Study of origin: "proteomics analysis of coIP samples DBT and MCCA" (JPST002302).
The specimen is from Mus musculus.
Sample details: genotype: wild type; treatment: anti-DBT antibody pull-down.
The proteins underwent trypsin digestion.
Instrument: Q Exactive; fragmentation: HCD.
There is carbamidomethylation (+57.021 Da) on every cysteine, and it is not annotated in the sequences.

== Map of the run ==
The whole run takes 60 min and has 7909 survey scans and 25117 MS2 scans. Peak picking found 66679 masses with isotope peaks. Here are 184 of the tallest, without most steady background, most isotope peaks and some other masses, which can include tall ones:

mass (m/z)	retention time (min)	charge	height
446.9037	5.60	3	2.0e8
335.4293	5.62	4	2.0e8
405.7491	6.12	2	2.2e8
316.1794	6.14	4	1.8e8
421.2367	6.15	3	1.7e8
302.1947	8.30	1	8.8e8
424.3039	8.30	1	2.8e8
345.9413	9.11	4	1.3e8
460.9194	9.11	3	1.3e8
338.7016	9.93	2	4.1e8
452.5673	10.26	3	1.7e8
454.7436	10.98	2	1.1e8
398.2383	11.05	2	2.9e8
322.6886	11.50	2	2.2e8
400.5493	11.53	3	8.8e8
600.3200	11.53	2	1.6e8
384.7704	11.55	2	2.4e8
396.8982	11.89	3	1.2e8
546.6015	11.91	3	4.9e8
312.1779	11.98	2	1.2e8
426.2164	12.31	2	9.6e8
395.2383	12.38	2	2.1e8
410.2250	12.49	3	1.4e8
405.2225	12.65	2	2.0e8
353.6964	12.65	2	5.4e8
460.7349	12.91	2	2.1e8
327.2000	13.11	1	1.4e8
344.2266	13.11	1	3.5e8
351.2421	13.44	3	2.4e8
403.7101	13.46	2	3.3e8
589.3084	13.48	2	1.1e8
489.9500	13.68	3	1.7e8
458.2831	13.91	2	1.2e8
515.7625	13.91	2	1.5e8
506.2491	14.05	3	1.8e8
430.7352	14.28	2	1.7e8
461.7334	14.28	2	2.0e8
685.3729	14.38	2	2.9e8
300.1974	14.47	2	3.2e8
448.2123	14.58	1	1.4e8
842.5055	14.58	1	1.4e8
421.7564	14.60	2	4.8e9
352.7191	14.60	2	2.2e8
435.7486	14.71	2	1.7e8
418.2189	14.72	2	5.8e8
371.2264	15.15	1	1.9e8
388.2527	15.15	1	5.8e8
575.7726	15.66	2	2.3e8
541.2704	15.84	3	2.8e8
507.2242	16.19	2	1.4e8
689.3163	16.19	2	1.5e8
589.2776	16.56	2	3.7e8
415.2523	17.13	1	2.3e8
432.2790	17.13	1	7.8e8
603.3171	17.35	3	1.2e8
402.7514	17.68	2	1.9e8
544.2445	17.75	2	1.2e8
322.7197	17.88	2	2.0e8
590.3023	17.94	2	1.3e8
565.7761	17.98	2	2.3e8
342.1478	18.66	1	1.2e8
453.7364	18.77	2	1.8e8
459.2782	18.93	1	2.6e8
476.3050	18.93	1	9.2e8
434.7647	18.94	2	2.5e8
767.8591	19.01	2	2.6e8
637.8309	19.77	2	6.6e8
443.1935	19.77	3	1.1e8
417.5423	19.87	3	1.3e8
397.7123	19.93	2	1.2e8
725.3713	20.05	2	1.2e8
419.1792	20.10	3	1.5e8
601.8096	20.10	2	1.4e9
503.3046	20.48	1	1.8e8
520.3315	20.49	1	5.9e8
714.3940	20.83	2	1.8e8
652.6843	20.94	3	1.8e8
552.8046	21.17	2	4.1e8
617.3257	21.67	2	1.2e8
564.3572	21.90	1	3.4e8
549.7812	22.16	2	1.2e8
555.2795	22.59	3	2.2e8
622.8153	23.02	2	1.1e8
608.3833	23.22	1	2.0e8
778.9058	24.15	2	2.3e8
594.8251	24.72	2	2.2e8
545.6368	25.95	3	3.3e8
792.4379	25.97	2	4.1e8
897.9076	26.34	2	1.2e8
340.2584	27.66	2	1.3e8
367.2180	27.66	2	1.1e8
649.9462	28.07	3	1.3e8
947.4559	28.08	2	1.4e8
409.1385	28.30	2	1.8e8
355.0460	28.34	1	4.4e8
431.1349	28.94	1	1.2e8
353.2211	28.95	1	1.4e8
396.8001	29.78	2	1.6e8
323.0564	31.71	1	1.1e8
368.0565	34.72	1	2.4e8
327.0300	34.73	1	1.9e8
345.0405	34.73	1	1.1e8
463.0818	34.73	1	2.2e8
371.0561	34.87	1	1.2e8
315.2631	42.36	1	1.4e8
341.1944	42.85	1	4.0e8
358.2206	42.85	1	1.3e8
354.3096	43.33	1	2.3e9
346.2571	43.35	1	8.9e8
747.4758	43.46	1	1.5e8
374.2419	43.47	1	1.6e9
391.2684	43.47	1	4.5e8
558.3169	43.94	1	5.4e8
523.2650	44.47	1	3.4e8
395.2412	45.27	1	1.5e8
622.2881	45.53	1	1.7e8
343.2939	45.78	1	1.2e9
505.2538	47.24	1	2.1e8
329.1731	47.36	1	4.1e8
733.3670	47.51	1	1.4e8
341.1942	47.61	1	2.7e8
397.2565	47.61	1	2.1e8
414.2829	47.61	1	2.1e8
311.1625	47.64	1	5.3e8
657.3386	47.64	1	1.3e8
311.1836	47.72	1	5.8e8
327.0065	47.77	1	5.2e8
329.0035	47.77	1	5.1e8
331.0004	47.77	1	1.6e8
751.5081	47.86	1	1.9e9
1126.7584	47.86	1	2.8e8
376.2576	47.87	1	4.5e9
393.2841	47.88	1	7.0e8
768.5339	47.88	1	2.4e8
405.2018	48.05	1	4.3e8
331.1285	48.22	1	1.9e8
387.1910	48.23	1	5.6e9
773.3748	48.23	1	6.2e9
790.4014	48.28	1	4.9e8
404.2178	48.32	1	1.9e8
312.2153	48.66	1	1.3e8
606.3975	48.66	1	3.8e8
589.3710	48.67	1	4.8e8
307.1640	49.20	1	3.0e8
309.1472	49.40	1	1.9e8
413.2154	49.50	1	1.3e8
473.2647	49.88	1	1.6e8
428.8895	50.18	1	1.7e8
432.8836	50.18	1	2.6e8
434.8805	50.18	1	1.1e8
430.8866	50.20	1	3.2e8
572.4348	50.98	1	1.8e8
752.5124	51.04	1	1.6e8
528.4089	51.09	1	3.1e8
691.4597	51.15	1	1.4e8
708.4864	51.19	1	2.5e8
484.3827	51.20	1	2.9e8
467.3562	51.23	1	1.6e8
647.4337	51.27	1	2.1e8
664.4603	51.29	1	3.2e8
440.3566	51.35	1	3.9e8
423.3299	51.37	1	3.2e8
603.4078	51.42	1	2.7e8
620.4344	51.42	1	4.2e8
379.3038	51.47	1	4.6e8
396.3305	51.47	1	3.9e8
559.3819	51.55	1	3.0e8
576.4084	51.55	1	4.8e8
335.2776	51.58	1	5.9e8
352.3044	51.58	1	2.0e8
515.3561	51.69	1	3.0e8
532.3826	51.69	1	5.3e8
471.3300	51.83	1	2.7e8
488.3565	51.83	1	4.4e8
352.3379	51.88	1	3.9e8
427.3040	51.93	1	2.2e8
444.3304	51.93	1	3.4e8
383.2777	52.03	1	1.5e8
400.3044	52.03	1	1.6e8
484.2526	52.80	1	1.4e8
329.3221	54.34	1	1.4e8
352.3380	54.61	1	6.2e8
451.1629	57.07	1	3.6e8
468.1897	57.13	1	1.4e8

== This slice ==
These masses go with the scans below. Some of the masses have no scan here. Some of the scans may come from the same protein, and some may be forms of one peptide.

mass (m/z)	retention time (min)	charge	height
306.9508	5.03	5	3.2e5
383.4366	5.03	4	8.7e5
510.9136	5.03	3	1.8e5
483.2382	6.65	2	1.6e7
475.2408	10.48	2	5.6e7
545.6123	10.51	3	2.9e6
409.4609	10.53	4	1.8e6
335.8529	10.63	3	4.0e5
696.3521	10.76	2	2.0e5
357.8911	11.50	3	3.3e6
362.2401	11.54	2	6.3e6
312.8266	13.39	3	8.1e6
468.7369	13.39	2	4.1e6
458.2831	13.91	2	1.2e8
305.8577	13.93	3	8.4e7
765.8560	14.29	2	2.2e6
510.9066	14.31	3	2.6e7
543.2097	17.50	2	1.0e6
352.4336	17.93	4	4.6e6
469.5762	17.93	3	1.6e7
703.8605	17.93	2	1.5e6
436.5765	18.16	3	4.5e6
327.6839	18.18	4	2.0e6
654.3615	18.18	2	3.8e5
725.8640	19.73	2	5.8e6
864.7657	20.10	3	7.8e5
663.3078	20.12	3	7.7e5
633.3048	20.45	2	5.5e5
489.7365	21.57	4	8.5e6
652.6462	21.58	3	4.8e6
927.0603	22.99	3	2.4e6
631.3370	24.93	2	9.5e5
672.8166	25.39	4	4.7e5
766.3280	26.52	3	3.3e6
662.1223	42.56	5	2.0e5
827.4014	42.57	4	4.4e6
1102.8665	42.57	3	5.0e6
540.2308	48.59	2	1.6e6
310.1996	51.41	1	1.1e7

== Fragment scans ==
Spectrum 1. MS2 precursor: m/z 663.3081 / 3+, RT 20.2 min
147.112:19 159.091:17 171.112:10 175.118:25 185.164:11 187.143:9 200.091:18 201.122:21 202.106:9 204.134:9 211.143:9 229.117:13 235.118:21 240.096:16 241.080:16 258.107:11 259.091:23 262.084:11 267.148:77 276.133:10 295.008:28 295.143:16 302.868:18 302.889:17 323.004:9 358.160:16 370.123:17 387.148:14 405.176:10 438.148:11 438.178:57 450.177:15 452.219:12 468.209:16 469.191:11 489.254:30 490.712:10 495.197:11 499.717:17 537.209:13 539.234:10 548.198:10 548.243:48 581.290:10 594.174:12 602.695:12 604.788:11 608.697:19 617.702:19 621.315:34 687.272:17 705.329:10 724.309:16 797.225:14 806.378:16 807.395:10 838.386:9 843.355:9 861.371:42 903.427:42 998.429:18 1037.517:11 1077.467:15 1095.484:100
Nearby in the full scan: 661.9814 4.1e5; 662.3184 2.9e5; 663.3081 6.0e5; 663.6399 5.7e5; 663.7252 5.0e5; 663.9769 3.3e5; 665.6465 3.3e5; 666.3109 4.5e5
Annotation: 1095.484 y(8), 267.148 a(2), 548.243 y(8)(2+), 861.371 y(6), 147.112 y(1), 998.429 y(7), 159.091 imm W, 499.717 y(7)(2+), 358.160 int. EEV, 295.143 b(2), 724.309 y(5), 1077.467 y(8)-H2O, 387.148 int. QEE, 604.788 y(9)(2+), 539.234 y(8)-H2O(2+), 490.712 y(7)-H2O(2+), 405.176 int. FQE, 838.386 y(13)-H2O(2+), 843.355 y(6)-H2O
Leading candidate: FFQEEVIPHHTEW[Dioxidation]EK, 0.80

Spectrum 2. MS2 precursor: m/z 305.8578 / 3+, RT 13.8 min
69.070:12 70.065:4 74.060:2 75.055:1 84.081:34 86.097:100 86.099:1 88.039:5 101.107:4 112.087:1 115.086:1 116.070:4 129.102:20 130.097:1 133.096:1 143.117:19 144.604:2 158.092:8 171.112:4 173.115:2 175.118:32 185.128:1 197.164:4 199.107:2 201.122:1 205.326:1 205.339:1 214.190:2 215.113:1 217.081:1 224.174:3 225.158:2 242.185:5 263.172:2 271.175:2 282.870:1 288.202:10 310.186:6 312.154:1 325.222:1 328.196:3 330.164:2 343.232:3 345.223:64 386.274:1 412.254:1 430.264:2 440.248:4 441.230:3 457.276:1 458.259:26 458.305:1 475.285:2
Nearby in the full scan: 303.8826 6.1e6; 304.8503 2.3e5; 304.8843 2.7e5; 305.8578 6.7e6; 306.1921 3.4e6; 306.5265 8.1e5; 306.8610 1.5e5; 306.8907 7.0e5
Annotation: 86.097 imm L/I, 345.223 y(3), 84.081 imm K-NH3, 175.118 y(1), 458.259 b(4), 143.117 int. IG-CO, 288.202 y(2), 158.092 y(1)-NH3, 242.185 b(2), 88.039 imm D, 171.112 int. IG, 440.248 b(4)-H2O, 101.107 a(1), 343.232 b(3), 328.196 y(3)-NH3, 224.174 b(2)-H2O, 441.230 b(4)-NH3, 225.158 b(2)-NH3, 144.604 y(2)(2+), 430.264 a(4), 74.060 imm T, 214.190 a(2), 173.115 y(3)(2+), 330.164 int. LTD, 271.175 y(2)-NH3, 458.305 y(4), 112.087 imm R-NH3, 325.222 b(3)-H2O, 217.081 int. TD, 312.154 int. LTD-H2O
Leading candidate: KLTDIGIR, 0.99

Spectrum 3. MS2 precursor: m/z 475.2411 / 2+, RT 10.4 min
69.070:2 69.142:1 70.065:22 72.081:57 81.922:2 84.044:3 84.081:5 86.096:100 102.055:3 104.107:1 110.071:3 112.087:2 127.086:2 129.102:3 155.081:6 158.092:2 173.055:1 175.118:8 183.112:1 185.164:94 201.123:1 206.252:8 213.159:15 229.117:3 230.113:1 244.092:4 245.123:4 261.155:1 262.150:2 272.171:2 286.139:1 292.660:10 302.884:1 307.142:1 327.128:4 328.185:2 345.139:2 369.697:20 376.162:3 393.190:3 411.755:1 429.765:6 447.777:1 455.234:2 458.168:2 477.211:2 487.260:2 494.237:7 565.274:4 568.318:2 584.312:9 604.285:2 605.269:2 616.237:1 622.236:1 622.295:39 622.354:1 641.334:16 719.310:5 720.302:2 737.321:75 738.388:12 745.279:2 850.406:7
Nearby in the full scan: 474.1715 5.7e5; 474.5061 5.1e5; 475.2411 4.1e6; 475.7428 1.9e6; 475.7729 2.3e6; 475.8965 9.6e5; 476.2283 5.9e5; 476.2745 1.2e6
Annotation: 86.096 imm L/I, 185.164 a(2), 737.321 y(7), 72.081 imm V, 622.295 y(6), 213.159 b(2), 175.118 y(1), 494.237 y(4), 850.406 y(8), 719.310 y(7)-H2O, 565.274 y(5), 244.092 int. DGA, 245.123 y(2)-NH3, 376.162 y(3)-NH3, 393.190 y(3), 229.117 int. ID, 328.185 b(3), 345.139 int. DGAT, 262.150 y(2), 720.302 y(7)-NH3, 158.092 y(1)-NH3, 605.269 y(6)-NH3, 112.087 imm R-NH3, 477.211 y(4)-NH3, 604.285 y(6)-H2O, 230.113 int. GAT, 201.123 int. ID-CO, 173.055 int. DG, 286.139 int. IDG
Leading candidate: VIDGATMSR, 0.99

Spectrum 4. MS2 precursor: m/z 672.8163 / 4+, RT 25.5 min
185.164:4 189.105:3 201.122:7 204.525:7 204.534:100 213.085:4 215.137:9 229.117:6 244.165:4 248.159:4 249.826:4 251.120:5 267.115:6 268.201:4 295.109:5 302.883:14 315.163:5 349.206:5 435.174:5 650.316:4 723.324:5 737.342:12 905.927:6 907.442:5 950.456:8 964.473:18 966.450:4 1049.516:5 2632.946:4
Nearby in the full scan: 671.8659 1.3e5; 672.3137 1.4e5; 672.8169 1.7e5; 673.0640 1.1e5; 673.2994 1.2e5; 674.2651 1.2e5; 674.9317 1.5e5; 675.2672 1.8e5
Annotation: 964.473 y(9), 737.342 y(6), 201.122 a(2), 229.117 b(2), 349.206 y(3), 907.442 y(8), 315.163 b(6)(2+), 723.324 b(13)-H2O(2+), 650.316 y(5), 248.159 y(2)
Leading candidate: IDASKNEEDEGKM[Oxidation]FIGGLSWDTTK selected as M+1, 0.90

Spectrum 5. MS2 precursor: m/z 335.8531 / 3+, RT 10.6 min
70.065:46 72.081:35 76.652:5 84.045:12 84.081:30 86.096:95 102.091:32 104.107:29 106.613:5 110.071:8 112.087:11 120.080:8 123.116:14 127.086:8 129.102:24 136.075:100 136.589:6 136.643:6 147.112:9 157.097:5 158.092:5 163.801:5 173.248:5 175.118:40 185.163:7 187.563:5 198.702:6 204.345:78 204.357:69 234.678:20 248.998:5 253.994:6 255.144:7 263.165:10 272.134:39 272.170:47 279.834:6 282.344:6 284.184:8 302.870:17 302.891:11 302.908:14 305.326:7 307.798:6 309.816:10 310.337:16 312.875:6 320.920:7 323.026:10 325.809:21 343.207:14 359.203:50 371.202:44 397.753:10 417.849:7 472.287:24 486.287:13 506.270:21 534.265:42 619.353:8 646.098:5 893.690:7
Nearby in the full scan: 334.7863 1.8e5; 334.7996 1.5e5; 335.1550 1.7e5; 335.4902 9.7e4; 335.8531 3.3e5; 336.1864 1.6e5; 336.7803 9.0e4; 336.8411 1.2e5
Annotation: 136.075 imm Y, 86.096 imm L/I, 359.203 y(3), 272.170 y(2), 70.065 imm P, 371.202 b(3), 534.265 b(4), 175.118 y(1), 272.134 b(2), 72.081 imm V, 472.287 y(4), 506.270 a(4), 343.207 a(3), 112.087 imm R-NH3, 255.144 y(2)-NH3, 136.589 y(2)(2+), 158.092 y(1)-NH3
Leading candidate: RDVYLSPR, 0.99

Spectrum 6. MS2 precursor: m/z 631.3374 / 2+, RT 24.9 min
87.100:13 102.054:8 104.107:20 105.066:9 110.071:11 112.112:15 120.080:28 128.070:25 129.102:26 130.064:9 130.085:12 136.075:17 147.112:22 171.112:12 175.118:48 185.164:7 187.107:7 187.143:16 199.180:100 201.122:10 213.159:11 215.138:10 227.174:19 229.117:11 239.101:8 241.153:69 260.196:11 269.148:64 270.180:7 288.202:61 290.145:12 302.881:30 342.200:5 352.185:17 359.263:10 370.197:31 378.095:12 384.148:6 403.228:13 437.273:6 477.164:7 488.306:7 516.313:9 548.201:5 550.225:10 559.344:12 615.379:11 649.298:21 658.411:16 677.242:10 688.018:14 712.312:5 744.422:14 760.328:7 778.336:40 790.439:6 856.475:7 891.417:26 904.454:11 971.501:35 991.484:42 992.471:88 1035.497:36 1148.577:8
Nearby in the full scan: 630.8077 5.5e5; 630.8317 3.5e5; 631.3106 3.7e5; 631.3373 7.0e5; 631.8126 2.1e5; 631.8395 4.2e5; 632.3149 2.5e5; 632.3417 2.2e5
Annotation: 199.180 a(2), 1035.497 y(9), 971.501 y(9)-CH4SO, 129.102 y(1)-H2O, 147.112 y(1), 227.174 b(2), 658.411 y(6), 403.228 y(7)(2+), 559.344 y(5), 130.085 y(1)-NH3, 378.095 int. DDM[Oxidation], 260.196 y(2), 359.263 y(3), 1148.577 y(10), 856.475 y(8)-CH4SO, 488.306 y(4), 477.164 int. DDM[Oxidation]V, 342.200 b(3)
Leading candidate: LIDDM[Oxidation]VAQ[Deamidated]VLK, 0.99

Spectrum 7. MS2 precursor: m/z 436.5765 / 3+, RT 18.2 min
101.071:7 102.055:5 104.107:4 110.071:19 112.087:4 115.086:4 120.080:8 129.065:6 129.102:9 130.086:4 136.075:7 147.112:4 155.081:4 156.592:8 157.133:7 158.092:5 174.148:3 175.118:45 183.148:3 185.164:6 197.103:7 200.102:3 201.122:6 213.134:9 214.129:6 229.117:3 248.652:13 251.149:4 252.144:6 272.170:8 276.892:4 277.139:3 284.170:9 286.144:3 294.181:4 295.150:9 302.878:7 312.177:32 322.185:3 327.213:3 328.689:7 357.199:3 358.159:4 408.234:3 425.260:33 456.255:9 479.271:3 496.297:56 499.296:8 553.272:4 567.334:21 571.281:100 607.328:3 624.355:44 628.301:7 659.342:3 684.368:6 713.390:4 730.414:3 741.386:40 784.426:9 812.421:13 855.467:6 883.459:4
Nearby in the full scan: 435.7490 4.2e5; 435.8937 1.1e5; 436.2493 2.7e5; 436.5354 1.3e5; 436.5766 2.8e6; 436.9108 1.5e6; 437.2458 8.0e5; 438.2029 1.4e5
Annotation: 571.281 b(5), 496.297 y(4), 175.118 y(1), 624.355 y(6), 741.386 b(7), 425.260 y(3), 312.177 y(2), 567.334 y(5), 110.071 imm H, 248.652 y(4)(2+), 812.421 b(8), 213.134 y(3)(2+), 284.170 y(5)(2+), 456.255 b(4), 784.426 a(8), 295.150 y(2)-NH3, 156.592 y(2)(2+), 101.071 int. GA-CO, 197.103 b(2)-NH3, 855.467 a(9), 214.129 b(2), 684.368 b(6), 129.065 int. GA, 201.122 int. DL-CO, 102.055 imm E, 158.092 y(1)-NH3, 883.459 b(9), 251.149 int. LH, 112.087 imm R-NH3, 713.390 a(7), 553.272 b(5)-H2O, 358.159 int. LED, 408.234 y(3)-NH3, 479.271 y(4)-NH3, 200.102 int. GAA, 229.117 int. DL, 286.144 b(5)(2+), 322.185 int. ALH, 607.328 y(6)-NH3, 327.213 b(3), 277.139 b(5)-H2O(2+)
Leading candidate: GRLEDLGAALHR, 0.99

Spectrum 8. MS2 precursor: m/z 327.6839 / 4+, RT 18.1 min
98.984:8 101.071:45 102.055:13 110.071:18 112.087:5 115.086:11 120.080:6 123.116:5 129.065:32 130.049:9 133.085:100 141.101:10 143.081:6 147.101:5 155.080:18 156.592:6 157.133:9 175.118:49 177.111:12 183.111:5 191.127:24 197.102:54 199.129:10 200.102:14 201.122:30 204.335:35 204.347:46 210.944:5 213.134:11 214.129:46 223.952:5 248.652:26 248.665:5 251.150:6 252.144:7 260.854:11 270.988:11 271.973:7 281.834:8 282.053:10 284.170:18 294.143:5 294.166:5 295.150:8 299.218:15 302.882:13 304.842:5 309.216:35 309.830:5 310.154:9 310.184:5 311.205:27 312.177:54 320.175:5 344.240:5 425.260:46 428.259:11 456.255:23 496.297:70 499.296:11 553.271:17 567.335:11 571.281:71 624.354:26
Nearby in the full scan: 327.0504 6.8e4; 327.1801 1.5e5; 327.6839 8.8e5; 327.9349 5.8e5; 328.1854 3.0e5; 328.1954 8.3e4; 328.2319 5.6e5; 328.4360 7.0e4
The same neutral mass as scan 7, in a different charge state and at about the same time. Shared peaks include that scan's y(2)(2+), y(3), y(3)(2+), y(4), y(4)(2+), y(5), y(5)(2+) and y(6).
Annotation: 571.281 b(5), 496.297 y(4), 197.102 b(2)-NH3, 312.177 y(2), 175.118 y(1), 214.129 b(2), 425.260 y(3), 101.071 int. GA-CO, 129.065 int. GA, 248.652 y(4)(2+), 624.354 y(6), 456.255 b(4), 284.170 y(5)(2+), 110.071 imm H, 553.271 b(5)-H2O, 299.218 a(3), 200.102 int. GAA, 102.055 imm E, 213.134 y(3)(2+), 428.259 a(4), 115.086 int. AA-CO, 567.335 y(5), 295.150 y(2)-NH3, 156.592 y(2)(2+), 143.081 int. AA, 251.150 int. LH, 294.166 y(2)-H2O, 112.087 imm R-NH3, 310.184 b(3)-NH3
Leading candidate: GRLEDLGAALHR, 0.99

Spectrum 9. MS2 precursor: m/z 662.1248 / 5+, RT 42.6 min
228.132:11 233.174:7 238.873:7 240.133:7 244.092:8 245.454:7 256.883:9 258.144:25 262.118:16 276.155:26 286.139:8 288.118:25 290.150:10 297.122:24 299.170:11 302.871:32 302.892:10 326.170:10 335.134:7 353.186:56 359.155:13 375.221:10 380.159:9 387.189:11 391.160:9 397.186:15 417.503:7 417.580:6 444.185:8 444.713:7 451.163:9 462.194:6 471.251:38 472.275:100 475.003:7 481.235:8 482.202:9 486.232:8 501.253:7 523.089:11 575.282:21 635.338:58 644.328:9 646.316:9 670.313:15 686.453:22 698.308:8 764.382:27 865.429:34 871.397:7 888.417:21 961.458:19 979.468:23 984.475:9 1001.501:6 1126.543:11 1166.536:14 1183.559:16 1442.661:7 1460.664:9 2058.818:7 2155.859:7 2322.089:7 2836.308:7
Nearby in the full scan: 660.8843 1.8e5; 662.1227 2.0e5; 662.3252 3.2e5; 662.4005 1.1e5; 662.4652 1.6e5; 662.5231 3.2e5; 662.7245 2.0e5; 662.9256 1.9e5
Annotation: 472.275 y(4), 635.338 y(5), 865.429 y(7), 764.382 y(6), 276.155 y(2), 258.144 y(2)-H2O, 288.118 int. ATD, 979.468 y(8), 888.417 b(9), 575.282 b(6), 961.458 y(8)-H2O, 1183.559 y(10), 262.118 int. FN, 1166.536 y(10)-NH3, 359.155 int. ATDA, 299.170 int. IAN, 228.132 int. VQ, 387.189 int. TDAV, 1126.543 y(9), 375.221 y(3), 290.150 b(3), 326.170 int. PVE, 482.202 int. YGFN, 646.316 b(7), 984.475 b(10)-NH3, 1460.664 y(13), 391.160 int. FAGD, 481.235 y(8)-H2O(2+), 244.092 int. AGD, 444.185 b(5)-H2O, 286.139 int. GDI, 1442.661 y(13)-H2O, 335.134 int. GGYG, 871.397 b(9)-NH3, 1001.501 b(10), 462.194 b(5)
Leading candidate: AFAGDIANQLATDAVQIFGGYGFNTEYPVEK, 0.99

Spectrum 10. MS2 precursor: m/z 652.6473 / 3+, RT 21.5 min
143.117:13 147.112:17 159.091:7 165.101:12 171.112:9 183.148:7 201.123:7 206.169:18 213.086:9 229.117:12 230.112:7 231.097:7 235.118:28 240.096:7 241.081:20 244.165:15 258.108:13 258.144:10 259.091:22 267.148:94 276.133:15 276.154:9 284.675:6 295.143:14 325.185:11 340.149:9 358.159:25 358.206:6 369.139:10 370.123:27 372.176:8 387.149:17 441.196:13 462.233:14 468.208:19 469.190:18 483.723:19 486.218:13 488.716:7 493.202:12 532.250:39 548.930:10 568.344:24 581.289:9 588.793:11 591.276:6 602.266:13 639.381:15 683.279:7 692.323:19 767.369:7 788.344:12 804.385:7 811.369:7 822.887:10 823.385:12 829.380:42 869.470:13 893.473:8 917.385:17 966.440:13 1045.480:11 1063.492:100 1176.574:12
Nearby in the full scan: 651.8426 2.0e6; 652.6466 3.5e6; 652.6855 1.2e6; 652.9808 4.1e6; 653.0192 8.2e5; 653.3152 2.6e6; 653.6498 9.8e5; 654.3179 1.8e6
Annotation: 1063.492 y(8), 267.148 a(2), 829.380 y(6), 532.250 y(8)(2+), 235.118 int. PH, 358.159 int. EEV, 259.091 int. EE, 241.081 int. EE-H2O, 692.323 y(5), 483.723 y(7)(2+), 147.112 y(1), 387.149 int. QEE, 276.133 int. FQ, 295.143 b(2), 462.233 y(3), 966.440 y(7), 258.108 int. QE, 602.266 int. PHHTE, 486.218 int. QEEV, 788.344 int. PHHTEW, 229.117 int. EV, 1176.574 y(9), 823.385 y(13)-NH3(2+) iso1, 1045.480 y(8)-H2O, 588.793 y(9)(2+), 369.139 int. QEE-H2O, 258.144 y(2)-H2O, 822.887 y(13)-NH3(2+), 340.149 int. EEV-H2O, 276.154 y(2), 213.086 int. TE-H2O, 372.176 int. PHH, 201.123 int. EV-CO, 767.369 y(12)(2+), 231.097 int. TE, 240.096 int. QE-H2O, 811.369 y(6)-H2O, 230.112 int. QE-CO, 159.091 imm W, 591.276 y(4)
Leading candidate: FFQEEVIPHHTEWEK, 0.99
Probable second peptide in the scan: VAPEEHPVLLTEAPLNPK/3 at m/z 652.02, with 171.112 b(2), 244.165 y(2), 358.206 y(3), 568.344 y(5), 639.381 y(6), 869.470 y(8)

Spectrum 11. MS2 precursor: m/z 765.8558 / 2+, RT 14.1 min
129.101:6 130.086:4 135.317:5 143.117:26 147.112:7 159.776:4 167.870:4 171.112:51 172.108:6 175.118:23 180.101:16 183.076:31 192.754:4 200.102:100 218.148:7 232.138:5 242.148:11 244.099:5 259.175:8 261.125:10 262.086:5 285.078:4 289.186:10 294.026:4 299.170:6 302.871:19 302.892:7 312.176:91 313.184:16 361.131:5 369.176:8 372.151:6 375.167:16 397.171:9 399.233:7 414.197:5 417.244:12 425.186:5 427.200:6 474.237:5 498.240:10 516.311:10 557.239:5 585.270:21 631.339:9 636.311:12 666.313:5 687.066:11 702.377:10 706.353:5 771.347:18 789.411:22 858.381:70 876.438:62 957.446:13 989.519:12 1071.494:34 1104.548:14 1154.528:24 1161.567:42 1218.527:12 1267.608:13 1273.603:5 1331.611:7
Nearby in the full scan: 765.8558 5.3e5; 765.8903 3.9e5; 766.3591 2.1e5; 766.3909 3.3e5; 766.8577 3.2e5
Annotation: 200.102 b(2), 312.176 y(2), 858.381 y(7), 1071.494 y(9), 183.076 b(2)-NH3, 1154.528 y(10)-CH4SO, 175.118 y(1), 585.270 y(5), 771.347 y(6), 313.184 b(3), 375.167 int. IM[Oxidation]N, 957.446 y(8), 1267.608 y(11)-CH4SO, 1218.527 y(10), 242.148 int. QI, 261.125 int. IM[Oxidation], 498.240 y(4), 1331.611 y(11), 172.108 a(2), 427.200 y(3), 474.237 int. IM[Oxidation]NV, 557.239 b(5)-NH3, 262.086 int. M[Oxidation]N, 666.313 y(11)(2+)
Leading candidate: AQIM[Oxidation]NVSWSADHR, 0.99

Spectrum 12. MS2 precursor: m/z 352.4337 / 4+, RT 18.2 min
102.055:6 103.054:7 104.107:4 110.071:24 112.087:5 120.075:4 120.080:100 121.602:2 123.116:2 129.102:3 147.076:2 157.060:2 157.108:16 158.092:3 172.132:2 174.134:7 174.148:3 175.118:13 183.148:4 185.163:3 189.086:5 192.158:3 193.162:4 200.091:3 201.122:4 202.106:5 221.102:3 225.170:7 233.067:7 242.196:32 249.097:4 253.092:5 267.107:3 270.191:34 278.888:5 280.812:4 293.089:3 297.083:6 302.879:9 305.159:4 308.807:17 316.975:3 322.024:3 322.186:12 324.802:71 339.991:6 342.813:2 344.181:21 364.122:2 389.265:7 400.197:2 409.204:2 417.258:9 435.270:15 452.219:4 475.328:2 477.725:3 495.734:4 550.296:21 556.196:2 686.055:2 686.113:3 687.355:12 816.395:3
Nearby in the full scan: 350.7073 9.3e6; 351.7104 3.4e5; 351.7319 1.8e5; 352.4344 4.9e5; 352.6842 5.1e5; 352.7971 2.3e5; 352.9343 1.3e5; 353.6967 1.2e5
Annotation: 120.080 imm F, 270.191 b(2), 242.196 a(2), 110.071 imm H, 550.296 y(4), 344.181 y(5)(2+), 157.108 y(1)-H2O, 435.270 y(3), 175.118 y(1), 322.186 y(2), 687.355 y(5), 417.258 b(3), 389.265 a(3), 102.055 imm E, 253.092 int. HD, 112.087 imm R-NH3, 452.219 y(7)(2+), 249.097 int. EH-H2O, 305.159 y(2)-NH3, 495.734 y(8)(2+), 477.725 b(8)-H2O(2+), 158.092 y(1)-NH3, 267.107 int. EH, 816.395 y(6)
Leading candidate: RIFSSEHDIFR, 0.99

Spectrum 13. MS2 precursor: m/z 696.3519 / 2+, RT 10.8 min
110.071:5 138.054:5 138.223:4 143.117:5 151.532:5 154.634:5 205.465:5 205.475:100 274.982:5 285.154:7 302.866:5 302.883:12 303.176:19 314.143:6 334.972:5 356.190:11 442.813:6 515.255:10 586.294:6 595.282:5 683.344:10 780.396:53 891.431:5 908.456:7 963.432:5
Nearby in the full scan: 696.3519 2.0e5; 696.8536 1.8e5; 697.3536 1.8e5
Annotation: 780.396 y(7), 303.176 y(2), 356.190 b(4), 515.255 y(4), 683.344 y(6), 285.154 b(3), 908.456 y(8), 586.294 y(5), 314.143 int. NAQ, 595.282 b(6)-NH3, 891.431 y(8)-NH3, 143.117 a(2)
Leading candidate: GLNAQQPPAPDQR, 0.99

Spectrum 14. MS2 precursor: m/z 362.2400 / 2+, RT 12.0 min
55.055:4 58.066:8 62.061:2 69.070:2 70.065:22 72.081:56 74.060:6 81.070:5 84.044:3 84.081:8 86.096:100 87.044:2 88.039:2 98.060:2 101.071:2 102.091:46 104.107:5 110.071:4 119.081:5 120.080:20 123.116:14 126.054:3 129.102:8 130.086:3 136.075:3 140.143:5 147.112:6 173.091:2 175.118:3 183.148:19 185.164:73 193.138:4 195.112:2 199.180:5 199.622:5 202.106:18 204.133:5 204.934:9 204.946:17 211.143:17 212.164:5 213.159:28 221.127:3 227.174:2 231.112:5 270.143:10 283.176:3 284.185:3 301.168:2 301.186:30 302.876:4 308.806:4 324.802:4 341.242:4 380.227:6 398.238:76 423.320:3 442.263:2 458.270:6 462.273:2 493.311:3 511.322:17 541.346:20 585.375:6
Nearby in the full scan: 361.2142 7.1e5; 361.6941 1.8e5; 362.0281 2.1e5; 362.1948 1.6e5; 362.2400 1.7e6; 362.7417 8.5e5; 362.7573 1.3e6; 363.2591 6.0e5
Annotation: 86.096 imm L/I, 398.238 y(4), 185.164 a(2), 72.081 imm V, 301.186 y(3), 213.159 b(2), 70.065 imm P, 183.148 int. LP-CO, 511.322 y(5), 211.143 int. LP, 129.102 y(1)-H2O, 84.081 imm K-NH3, 147.112 y(1), 380.227 y(4)-H2O, 199.622 y(4)(2+), 204.133 y(2), 199.180 int. IL-CO, 130.086 y(1)-NH3, 283.176 y(3)-H2O, 195.112 int. PP, 227.174 int. IL
Leading candidate: VILPPGK, 0.99

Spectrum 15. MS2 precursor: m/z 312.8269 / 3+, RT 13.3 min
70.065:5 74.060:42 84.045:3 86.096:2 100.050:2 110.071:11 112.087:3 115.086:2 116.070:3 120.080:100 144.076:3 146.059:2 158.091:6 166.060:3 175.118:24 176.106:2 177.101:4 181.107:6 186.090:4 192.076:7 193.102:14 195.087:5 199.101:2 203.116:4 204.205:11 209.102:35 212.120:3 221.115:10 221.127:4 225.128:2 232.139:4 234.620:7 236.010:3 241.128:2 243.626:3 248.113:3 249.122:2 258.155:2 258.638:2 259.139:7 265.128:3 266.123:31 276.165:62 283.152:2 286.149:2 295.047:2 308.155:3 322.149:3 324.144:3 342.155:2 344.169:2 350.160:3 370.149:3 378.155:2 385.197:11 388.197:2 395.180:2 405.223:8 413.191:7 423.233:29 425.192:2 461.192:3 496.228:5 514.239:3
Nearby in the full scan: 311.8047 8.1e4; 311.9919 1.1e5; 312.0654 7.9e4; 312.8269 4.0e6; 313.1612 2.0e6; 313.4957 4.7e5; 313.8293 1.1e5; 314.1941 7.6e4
Annotation: 120.080 imm F, 276.165 y(2), 74.060 imm T, 209.102 b(2), 266.123 b(3), 423.233 y(3), 175.118 y(1), 110.071 imm H, 385.197 a(4), 405.223 y(3)-H2O, 413.191 b(4), 259.139 y(2)-NH3, 158.091 y(1)-NH3, 181.107 a(2), 195.087 int. HG, 496.228 b(5)-H2O, 221.127 int. FT-CO, 203.116 y(3)-H2O(2+), 514.239 b(5), 212.120 y(3)(2+), 248.113 b(3)-H2O, 322.149 b(6)-H2O(2+), 112.087 imm R-NH3, 258.155 y(2)-H2O, 342.155 int. HGF, 249.122 int. FT, 395.180 b(4)-H2O
Leading candidate: AHGFTFTR, 0.99

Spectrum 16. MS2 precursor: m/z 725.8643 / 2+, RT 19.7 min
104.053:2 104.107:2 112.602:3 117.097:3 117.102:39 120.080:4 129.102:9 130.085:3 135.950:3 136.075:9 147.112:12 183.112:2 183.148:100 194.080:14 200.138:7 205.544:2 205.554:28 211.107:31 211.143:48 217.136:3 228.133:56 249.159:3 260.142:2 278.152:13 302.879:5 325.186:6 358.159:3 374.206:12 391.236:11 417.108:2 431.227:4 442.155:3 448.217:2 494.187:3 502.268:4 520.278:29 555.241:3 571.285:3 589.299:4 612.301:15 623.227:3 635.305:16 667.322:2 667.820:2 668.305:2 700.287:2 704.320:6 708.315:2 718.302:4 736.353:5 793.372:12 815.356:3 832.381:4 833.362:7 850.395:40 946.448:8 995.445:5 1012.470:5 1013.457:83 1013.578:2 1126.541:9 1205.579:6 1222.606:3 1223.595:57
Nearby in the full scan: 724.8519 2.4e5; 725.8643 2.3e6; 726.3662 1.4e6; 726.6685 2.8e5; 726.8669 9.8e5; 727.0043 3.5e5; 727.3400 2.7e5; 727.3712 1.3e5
Annotation: 183.148 int. PI-CO, 1013.457 y(9), 1223.595 y(11), 228.133 b(2), 211.143 int. PI, 850.395 y(8), 211.107 b(2)-NH3, 520.278 y(4), 635.305 y(5), 612.301 y(11)(2+), 278.152 y(2), 793.372 y(7), 147.112 y(1), 374.206 y(3)-NH3, 391.236 y(3), 1126.541 y(10), 136.075 imm Y, 129.102 y(1)-H2O, 200.138 a(2), 833.362 y(8)-NH3, 1205.579 y(11)-H2O, 325.186 b(3), 736.353 y(6), 995.445 y(9)-H2O, 832.381 y(8)-H2O, 502.268 y(4)-H2O, 589.299 int. PIYGGT, 431.227 int. PIYG, 130.085 y(1)-NH3, 358.159 int. N[Deamidated]EI, 667.820 y(12)-NH3(2+), 667.322 y(12)-H2O(2+), 104.053 imm M, 260.142 y(2)-H2O
Leading candidate: VQPIYGGTN[Deamidated]EIMK, 0.99

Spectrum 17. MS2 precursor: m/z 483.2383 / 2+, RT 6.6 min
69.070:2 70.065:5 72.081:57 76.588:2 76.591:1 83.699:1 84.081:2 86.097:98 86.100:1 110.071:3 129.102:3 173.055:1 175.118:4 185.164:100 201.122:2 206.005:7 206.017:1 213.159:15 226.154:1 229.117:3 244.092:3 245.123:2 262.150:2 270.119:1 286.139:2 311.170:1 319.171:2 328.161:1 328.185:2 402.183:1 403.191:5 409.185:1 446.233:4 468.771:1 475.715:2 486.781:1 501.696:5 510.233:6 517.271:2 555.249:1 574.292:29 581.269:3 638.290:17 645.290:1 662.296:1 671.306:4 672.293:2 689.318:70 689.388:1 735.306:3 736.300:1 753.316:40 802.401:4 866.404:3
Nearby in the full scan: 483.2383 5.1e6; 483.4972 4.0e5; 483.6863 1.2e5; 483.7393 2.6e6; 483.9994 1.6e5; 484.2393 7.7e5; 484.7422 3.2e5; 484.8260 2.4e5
Compared with scan 3, this peptide measures about 15.99 Da heavier. Shared peaks include scan 3's b(2), b(3), y(1) and y(2). Moved by the same mass: that scan's y(3) to 409.185, y(4) to 510.233, y(5) to 581.269, y(6) to 638.290, y(7) to 753.316.
Annotation: 185.164 a(2), 86.097 imm L/I, 689.318 y(7)-CH4SO, 72.081 imm V, 753.316 y(7), 574.292 y(6)-CH4SO, 638.290 y(6), 213.159 b(2), 510.233 y(4), 446.233 y(4)-CH4SO, 802.401 y(8)-CH4SO, 175.118 y(1), 735.306 y(7)-H2O, 229.117 int. ID, 866.404 y(8), 244.092 int. DGA, 581.269 y(5), 262.150 y(2), 201.122 int. ID-CO, 245.123 y(2)-NH3, 328.185 b(3), 517.271 y(5)-CH4SO, 286.139 int. IDG, 173.055 int. DG, 409.185 y(3)
Leading candidate: VIDGATM[Oxidation]SR, 0.99

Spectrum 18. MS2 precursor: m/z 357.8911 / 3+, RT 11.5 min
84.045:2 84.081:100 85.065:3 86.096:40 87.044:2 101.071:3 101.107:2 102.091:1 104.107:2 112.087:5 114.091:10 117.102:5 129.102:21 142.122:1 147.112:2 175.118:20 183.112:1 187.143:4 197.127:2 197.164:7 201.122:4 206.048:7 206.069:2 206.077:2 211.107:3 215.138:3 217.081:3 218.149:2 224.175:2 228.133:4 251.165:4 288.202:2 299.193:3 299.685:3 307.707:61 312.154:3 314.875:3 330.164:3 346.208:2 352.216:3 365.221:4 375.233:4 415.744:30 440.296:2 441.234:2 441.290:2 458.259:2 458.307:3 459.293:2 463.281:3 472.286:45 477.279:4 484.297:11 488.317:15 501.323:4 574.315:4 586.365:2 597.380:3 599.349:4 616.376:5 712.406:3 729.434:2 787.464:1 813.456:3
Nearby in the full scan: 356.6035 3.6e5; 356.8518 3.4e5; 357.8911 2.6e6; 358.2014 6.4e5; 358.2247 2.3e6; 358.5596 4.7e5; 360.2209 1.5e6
Relative to scan 2, this peptide measures about 156.10 Da heavier. Shared peaks include that scan's b(4) and y(1). Shifted by that mass, divided by the ion's charge: scan 2's y(3) to 501.323 (y(4) here), y(3)(2+) to 251.165 (y(4)(2+) here).
Annotation: 84.081 imm K-NH3, 307.707 y(5)(2+), 472.286 y(8)(2+), 86.096 imm L/I, 415.744 y(7)(2+), 175.118 y(1), 484.297 y(4)-NH3, 112.087 imm R-NH3, 501.323 y(4), 365.221 y(6)(2+), 251.165 y(4)(2+), 187.143 int. LT-CO, 463.281 y(8)-H2O(2+), 712.406 y(6)-NH3, 217.081 int. TD, 312.154 int. LTD-H2O, 597.380 y(5)-NH3, 330.164 int. LTD, 299.193 y(5)-NH3(2+), 813.456 y(7)-NH3, 352.216 parent-NH3(3+), 215.138 int. LT, 441.234 b(4)-NH3, 197.127 int. LT-H2O, 101.107 a(1), 458.259 b(4), 729.434 y(6), 440.296 int. IGIR, 224.175 b(2)-H2O
Leading candidate: KLTDIGIRR, 0.99

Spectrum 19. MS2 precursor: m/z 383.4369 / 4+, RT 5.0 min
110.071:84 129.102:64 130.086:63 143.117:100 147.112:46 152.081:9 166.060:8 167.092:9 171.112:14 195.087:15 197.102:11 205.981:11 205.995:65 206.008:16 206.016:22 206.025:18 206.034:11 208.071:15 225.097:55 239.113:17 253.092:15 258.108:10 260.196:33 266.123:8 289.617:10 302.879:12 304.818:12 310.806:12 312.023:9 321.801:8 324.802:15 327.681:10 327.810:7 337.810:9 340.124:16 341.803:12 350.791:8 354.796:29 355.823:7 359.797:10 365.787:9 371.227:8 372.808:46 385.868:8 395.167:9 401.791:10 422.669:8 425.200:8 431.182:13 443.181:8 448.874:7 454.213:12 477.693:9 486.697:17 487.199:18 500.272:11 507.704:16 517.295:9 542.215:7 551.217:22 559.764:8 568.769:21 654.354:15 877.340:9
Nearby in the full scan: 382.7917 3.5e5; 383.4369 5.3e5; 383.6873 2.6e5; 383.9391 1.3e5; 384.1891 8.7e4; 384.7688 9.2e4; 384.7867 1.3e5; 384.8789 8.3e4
Annotation: 143.117 a(2), 110.071 imm H, 129.102 y(1)-H2O, 130.086 y(1)-NH3, 147.112 y(1), 260.196 y(2), 568.769 y(9)(2+), 340.124 int. SHD, 654.354 y(5), 171.112 b(2), 454.213 y(11)(3+), 500.272 y(4)-NH3, 327.681 y(5)(2+), 517.295 y(4), 395.167 int. HQE, 371.227 y(3)-H2O, 559.764 y(9)-H2O(2+), 425.200 y(10)(3+)
Leading candidate: AVSHDEHTHQEIK, 0.99

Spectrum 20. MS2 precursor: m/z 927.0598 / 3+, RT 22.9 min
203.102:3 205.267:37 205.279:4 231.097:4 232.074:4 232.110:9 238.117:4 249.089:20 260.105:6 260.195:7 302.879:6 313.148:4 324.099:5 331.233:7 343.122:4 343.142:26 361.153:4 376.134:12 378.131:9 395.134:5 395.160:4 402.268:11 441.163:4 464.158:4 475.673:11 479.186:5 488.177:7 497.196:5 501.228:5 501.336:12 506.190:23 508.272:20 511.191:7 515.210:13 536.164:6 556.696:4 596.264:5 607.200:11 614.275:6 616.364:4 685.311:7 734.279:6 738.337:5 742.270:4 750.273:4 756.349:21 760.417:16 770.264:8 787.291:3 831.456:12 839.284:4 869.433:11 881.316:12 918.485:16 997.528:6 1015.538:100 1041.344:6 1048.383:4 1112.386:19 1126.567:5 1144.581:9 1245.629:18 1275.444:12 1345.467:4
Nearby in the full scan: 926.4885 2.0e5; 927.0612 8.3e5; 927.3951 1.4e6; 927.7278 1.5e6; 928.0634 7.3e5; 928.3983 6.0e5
Annotation: 1015.538 y(11), 343.142 int. CVT-H2O, 506.190 b(4), 508.272 y(11)(2+), 249.089 b(2), 1112.386 b(9), 1245.629 y(13), 918.485 y(10), 760.417 y(8), 515.210 int. PSAGSD, 1275.444 b(10), 376.134 int. PMM[Oxidation], 881.316 b(7), 831.456 y(9), 501.336 y(5), 607.200 int. PMM[Oxidation]CA, 402.268 y(4), 1144.581 y(12), 232.110 int. CV-CO, 378.131 b(3), 770.264 int. PMM[Oxidation]CAY, 331.233 y(3), 260.195 y(2), 488.177 b(4)-H2O, 734.279 b(6), 260.105 int. CV, 536.164 int. PMM[Oxidation]C, 997.528 y(11)-H2O, 1041.344 b(8), 324.099 int. YC, 1126.567 y(12)-H2O, 395.134 int. CAY, 231.097 int. TE, 232.074 int. CA, 361.153 int. CVT, 1048.383 b(9)-CH4SO, 313.148 int. PSAG, 616.364 y(6), 203.102 int. TE-CO
Leading candidate: M[Oxidation]TEQPMM[Oxidation]CAYCVTEPSAGSDVAAIK, 0.55; alternatively M[Oxidation]TEQPM[Oxidation]MCAYCVTEPSAGSDVAAIK, 0.40

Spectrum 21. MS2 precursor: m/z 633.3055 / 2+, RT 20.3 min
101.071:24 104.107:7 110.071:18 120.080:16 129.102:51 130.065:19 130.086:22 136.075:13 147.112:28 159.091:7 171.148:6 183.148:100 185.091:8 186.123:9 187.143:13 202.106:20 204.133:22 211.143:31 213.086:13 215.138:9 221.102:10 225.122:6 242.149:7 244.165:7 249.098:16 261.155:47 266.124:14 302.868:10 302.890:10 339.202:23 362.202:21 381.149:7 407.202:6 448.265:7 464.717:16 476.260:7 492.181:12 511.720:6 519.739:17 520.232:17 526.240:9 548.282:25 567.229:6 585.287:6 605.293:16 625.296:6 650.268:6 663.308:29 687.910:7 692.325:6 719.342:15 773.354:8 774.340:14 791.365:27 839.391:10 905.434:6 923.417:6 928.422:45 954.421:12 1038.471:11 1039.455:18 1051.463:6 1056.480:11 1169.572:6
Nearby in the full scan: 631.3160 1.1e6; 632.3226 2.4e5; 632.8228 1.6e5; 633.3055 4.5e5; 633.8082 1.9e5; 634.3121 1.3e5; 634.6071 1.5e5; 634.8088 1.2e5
Annotation: 129.102 y(1)-H2O, 147.112 y(1), 130.086 y(1)-NH3, 120.080 imm F, 605.293 y(5), 187.143 a(2), 954.421 y(8), 839.391 y(7), 526.240 y(9)(2+), 215.138 b(2), 692.325 y(6), 1051.463 y(9)
Leading candidate: ITPDFSPETMK, 0.90

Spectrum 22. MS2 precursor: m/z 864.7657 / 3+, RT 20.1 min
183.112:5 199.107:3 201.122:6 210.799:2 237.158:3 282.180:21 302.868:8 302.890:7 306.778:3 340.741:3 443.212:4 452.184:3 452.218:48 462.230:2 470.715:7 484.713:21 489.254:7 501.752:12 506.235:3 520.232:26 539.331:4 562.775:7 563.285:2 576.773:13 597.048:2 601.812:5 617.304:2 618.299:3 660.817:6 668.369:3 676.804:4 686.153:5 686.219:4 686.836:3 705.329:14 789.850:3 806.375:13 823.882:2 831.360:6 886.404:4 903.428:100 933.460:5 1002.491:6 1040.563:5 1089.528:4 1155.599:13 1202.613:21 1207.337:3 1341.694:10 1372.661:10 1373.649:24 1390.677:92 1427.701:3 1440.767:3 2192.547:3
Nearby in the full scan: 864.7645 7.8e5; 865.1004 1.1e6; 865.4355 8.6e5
Annotation: 520.232 b(10)(2+), 484.713 b(9)(2+), 1155.599 y(11), 576.773 b(11)(2+), 1341.694 y(13), 660.817 b(13)-H2O(2+), 831.360 b(8), 1040.563 y(10), 539.331 y(5), 1440.767 y(14), 668.369 y(6), 617.304 b(12)-H2O(2+)
Leading candidate: FSTHESAAHAIVSVN[Deamidated]GTTIEGHVVK, 0.90

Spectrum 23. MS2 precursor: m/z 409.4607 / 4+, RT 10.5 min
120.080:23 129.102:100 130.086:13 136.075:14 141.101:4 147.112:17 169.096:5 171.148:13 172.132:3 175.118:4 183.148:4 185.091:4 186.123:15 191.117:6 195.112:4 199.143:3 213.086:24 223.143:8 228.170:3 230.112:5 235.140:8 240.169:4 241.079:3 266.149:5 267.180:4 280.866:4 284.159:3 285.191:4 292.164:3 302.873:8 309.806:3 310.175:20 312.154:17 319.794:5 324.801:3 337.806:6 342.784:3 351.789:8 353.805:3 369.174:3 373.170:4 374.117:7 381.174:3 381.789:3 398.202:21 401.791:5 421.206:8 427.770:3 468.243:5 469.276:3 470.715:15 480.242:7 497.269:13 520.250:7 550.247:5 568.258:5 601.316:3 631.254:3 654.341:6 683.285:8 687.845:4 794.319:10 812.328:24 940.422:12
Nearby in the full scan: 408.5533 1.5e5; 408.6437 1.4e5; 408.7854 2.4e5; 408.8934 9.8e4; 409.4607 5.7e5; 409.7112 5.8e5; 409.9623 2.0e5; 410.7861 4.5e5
Annotation: 129.102 y(1)-H2O, 812.328 y(6), 398.202 b(4), 310.175 y(2), 147.112 y(1), 312.154 int. PDV, 186.123 b(2), 470.715 y(7)(2+), 136.075 imm Y, 497.269 b(5), 130.086 y(1)-NH3, 940.422 y(7), 794.319 y(6)-H2O, 683.285 y(5), 421.206 y(3)-H2O, 520.250 y(8)(2+), 480.242 b(5)-NH3, 374.117 int. EDE, 568.258 y(4), 266.149 b(3)-NH3, 169.096 b(2)-NH3, 550.247 y(4)-H2O, 373.170 int. KED, 381.174 b(4)-NH3, 292.164 y(2)-H2O, 469.276 a(5)
Leading candidate: GKPDVVVKEDEEYK, 0.99

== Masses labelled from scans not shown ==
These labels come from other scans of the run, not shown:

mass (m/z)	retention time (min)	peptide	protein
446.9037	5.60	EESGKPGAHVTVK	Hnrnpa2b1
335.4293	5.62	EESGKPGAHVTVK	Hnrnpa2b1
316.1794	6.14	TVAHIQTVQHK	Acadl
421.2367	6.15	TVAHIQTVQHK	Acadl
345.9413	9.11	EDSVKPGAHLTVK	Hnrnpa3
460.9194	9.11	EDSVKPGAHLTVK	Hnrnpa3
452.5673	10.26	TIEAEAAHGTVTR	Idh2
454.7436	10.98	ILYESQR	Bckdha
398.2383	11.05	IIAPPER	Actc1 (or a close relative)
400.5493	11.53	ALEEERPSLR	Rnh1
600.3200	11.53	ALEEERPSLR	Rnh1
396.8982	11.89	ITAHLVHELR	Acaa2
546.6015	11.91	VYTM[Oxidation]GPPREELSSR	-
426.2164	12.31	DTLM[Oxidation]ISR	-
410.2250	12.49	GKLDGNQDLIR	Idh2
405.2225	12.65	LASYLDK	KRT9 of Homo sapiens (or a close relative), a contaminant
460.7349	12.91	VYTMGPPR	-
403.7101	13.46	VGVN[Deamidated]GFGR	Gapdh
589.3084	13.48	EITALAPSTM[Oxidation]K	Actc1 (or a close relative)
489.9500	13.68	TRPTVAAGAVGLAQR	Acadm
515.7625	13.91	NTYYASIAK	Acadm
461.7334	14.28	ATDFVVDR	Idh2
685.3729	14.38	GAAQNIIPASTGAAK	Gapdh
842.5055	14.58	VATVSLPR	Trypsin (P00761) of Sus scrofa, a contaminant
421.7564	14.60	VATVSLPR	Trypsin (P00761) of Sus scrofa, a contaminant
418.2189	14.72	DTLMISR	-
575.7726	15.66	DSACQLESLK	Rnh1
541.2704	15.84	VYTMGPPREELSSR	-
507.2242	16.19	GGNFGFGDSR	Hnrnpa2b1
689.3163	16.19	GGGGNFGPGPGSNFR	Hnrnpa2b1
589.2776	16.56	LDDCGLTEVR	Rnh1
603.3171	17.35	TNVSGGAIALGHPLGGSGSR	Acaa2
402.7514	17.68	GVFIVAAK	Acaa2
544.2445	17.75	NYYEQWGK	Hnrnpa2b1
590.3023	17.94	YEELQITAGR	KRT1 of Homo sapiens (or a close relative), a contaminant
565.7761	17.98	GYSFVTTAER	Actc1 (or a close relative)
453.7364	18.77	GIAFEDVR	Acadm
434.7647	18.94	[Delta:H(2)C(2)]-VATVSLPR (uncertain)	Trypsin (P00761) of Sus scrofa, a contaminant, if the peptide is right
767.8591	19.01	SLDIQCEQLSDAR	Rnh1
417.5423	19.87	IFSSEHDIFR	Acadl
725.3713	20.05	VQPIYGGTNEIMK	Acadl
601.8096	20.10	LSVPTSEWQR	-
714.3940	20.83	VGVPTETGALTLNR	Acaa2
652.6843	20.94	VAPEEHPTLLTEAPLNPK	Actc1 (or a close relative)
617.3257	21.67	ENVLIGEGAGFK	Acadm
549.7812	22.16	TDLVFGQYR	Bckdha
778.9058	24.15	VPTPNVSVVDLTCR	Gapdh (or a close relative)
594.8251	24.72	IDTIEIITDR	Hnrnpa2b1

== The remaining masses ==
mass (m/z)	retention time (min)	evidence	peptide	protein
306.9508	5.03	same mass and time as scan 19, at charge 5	AVSHDEHTHQEIK	Dbt
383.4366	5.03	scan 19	AVSHDEHTHQEIK	Dbt
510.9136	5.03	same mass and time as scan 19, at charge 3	AVSHDEHTHQEIK	Dbt
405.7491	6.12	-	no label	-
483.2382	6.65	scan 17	VIDGATM[Oxidation]SR	Dbt
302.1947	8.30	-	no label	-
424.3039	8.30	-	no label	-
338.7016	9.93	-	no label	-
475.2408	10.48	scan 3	VIDGATMSR	Dbt
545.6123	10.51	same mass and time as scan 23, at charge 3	GKPDVVVKEDEEYK	Acat1
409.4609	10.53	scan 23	GKPDVVVKEDEEYK	Acat1
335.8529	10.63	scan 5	RDVYLSPR	Rbmxl1 (or a close relative)
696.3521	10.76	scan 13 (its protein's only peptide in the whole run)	GLNAQQPPAPDQR	Trub2 (rests on one peptide)
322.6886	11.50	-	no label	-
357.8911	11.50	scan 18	KLTDIGIRR	a variant or close relative of Acadl
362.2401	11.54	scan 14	VILPPGK	Tufm
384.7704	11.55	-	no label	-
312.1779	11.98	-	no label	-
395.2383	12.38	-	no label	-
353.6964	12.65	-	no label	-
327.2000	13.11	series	likely an ethoxylated polymer, in a series with steps of C2H4O	-
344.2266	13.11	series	likely an ethoxylated polymer, in a series with steps of C2H4O	-
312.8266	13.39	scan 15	AHGFTFTR	Pdha1
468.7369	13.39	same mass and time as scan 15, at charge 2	AHGFTFTR	Pdha1
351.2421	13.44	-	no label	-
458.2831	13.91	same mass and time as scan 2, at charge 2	KLTDIGIR	a variant or close relative of Acadl
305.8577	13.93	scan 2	KLTDIGIR	a variant or close relative of Acadl
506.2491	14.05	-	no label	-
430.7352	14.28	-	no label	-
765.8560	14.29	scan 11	AQIM[Oxidation]NVSWSADHR	Dbt
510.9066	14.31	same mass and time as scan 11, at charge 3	AQIM[Oxidation]NVSWSADHR	Dbt
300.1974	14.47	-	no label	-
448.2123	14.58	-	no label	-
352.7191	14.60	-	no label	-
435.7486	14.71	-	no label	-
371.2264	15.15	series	likely an ethoxylated polymer, in a series with steps of C2H4O	-
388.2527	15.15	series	likely an ethoxylated polymer, in a series with steps of C2H4O	-
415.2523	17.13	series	likely an ethoxylated polymer, in a series with steps of C2H4O	-
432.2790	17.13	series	likely an ethoxylated polymer, in a series with steps of C2H4O	-
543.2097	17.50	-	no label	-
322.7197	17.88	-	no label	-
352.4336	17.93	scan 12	RIFSSEHDIFR	Acadl
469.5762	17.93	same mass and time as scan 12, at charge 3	RIFSSEHDIFR	Acadl
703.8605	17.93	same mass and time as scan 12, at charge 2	RIFSSEHDIFR	Acadl
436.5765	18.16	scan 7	GRLEDLGAALHR	Adprhl1
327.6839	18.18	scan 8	GRLEDLGAALHR	Adprhl1
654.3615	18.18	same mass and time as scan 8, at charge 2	GRLEDLGAALHR	Adprhl1
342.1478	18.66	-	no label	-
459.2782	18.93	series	likely an ethoxylated polymer, in a series with steps of C2H4O	-
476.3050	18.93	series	likely an ethoxylated polymer, in a series with steps of C2H4O	-
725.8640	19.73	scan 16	VQPIYGGTN[Deamidated]EIMK	Acadl
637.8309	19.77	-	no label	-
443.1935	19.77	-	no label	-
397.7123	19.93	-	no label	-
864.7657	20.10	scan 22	FSTHESAAHAIVSVN[Deamidated]GTTIEGHVVK	Tial1
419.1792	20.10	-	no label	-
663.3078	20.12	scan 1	FFQEEVIPHHTEW[Dioxidation]EK (uncertain)	Acadl, if the peptide is right
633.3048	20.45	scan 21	ITPDFSPETMK	LINE-1 retrotransposable element ORF1 protein (O08905)
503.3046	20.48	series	likely an ethoxylated polymer, in a series with steps of C2H4O	-
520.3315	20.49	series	likely an ethoxylated polymer, in a series with steps of C2H4O	-
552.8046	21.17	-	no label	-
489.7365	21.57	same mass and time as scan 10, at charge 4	FFQEEVIPHHTEWEK	Acadl
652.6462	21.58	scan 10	FFQEEVIPHHTEWEK	Acadl
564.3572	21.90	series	likely an ethoxylated polymer, in a series with steps of C2H4O	-
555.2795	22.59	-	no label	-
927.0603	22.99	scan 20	M[Oxidation]TEQPMM[Oxidation]CAYCVTEPSAGSDVAAIK (site uncertain)	Acadm
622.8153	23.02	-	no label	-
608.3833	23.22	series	likely an ethoxylated polymer, in a series with steps of C2H4O	-
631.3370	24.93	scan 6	LIDDM[Oxidation]VAQ[Deamidated]VLK	Idh2
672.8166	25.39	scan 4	IDASKNEEDEGKM[Oxidation]FIGGLSWDTTK selected as M+1	a variant or close relative of Hnrnpd
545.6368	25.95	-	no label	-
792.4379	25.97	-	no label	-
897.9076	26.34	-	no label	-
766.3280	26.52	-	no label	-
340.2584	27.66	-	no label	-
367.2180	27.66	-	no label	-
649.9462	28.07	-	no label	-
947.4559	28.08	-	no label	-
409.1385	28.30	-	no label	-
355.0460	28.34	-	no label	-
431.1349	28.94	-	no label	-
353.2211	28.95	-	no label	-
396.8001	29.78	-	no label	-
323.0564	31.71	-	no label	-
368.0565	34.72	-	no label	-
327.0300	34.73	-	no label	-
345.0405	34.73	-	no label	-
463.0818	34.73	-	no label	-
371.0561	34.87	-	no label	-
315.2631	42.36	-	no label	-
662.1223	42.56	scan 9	AFAGDIANQLATDAVQIFGGYGFNTEYPVEK	Acadm
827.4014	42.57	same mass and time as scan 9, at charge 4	AFAGDIANQLATDAVQIFGGYGFNTEYPVEK	Acadm
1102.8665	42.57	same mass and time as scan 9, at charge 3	AFAGDIANQLATDAVQIFGGYGFNTEYPVEK	Acadm
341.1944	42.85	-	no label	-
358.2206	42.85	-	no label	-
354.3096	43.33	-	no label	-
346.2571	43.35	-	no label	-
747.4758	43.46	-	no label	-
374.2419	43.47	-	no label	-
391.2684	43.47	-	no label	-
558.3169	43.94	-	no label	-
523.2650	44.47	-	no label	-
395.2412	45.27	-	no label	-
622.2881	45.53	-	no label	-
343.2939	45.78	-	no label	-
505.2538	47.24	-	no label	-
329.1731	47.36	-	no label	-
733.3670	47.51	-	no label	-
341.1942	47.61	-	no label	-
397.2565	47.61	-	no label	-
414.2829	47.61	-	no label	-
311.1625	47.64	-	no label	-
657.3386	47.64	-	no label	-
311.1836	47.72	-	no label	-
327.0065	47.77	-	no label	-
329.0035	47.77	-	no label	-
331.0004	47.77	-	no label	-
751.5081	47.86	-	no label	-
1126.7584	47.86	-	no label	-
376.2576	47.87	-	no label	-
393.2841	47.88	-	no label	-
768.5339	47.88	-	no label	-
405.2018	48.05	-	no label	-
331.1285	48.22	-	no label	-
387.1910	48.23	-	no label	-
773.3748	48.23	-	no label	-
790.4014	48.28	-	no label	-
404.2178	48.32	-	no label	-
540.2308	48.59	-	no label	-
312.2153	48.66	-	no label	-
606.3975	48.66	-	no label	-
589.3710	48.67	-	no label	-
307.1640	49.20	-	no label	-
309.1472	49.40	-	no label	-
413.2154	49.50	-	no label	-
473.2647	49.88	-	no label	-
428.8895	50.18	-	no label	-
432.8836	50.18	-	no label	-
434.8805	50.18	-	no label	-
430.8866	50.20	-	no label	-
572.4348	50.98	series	likely an ethoxylated polymer, in a series with steps of C2H4O	-
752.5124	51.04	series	likely an ethoxylated polymer, in a series with steps of C2H4O	-
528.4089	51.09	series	likely an ethoxylated polymer, in a series with steps of C2H4O	-
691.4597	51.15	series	likely an ethoxylated polymer, in a series with steps of C2H4O	-
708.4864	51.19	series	likely an ethoxylated polymer, in a series with steps of C2H4O	-
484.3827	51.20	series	likely an ethoxylated polymer, in a series with steps of C2H4O	-
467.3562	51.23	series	likely an ethoxylated polymer, in a series with steps of C2H4O	-
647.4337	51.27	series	likely an ethoxylated polymer, in a series with steps of C2H4O	-
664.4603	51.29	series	likely an ethoxylated polymer, in a series with steps of C2H4O	-
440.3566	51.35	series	likely an ethoxylated polymer, in a series with steps of C2H4O	-
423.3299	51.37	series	likely an ethoxylated polymer, in a series with steps of C2H4O	-
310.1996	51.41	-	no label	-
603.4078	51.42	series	likely an ethoxylated polymer, in a series with steps of C2H4O	-
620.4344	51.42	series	likely an ethoxylated polymer, in a series with steps of C2H4O	-
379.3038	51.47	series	likely an ethoxylated polymer, in a series with steps of C2H4O	-
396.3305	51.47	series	likely an ethoxylated polymer, in a series with steps of C2H4O	-
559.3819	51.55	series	likely an ethoxylated polymer, in a series with steps of C2H4O	-
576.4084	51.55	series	likely an ethoxylated polymer, in a series with steps of C2H4O	-
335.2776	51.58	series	likely an ethoxylated polymer, in a series with steps of C2H4O	-
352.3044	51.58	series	likely an ethoxylated polymer, in a series with steps of C2H4O	-
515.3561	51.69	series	likely an ethoxylated polymer, in a series with steps of C2H4O	-
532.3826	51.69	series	likely an ethoxylated polymer, in a series with steps of C2H4O	-
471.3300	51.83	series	likely an ethoxylated polymer, in a series with steps of C2H4O	-
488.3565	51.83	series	likely an ethoxylated polymer, in a series with steps of C2H4O	-
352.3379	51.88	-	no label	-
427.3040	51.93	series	likely an ethoxylated polymer, in a series with steps of C2H4O	-
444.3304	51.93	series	likely an ethoxylated polymer, in a series with steps of C2H4O	-
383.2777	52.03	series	likely an ethoxylated polymer, in a series with steps of C2H4O	-
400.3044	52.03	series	likely an ethoxylated polymer, in a series with steps of C2H4O	-
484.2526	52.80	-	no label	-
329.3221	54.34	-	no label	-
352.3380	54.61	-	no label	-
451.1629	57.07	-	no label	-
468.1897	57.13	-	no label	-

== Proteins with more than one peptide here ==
- Scans 2, 10, 12, 16 and 18: 5 peptides of Long-chain specific acyl-CoA dehydrogenase, mitochondrial (Acadl, P51174) or of its close relatives. Scan 1 may belong here too.
- Scans 3, 11, 17 and 19: 3 peptides of Lipoamide acyltransferase component of branched-chain alpha-keto acid dehydrogenase complex, mitochondrial (Dbt, P53395). These scans cover residues 155-167 and 441-462 of its 482 residues.
- Scans 9 and 20: 2 peptides of Medium-chain specific acyl-CoA dehydrogenase, mitochondrial (Acadm, P45952). These scans cover residues 149-173 and 359-389 of its 421 residues.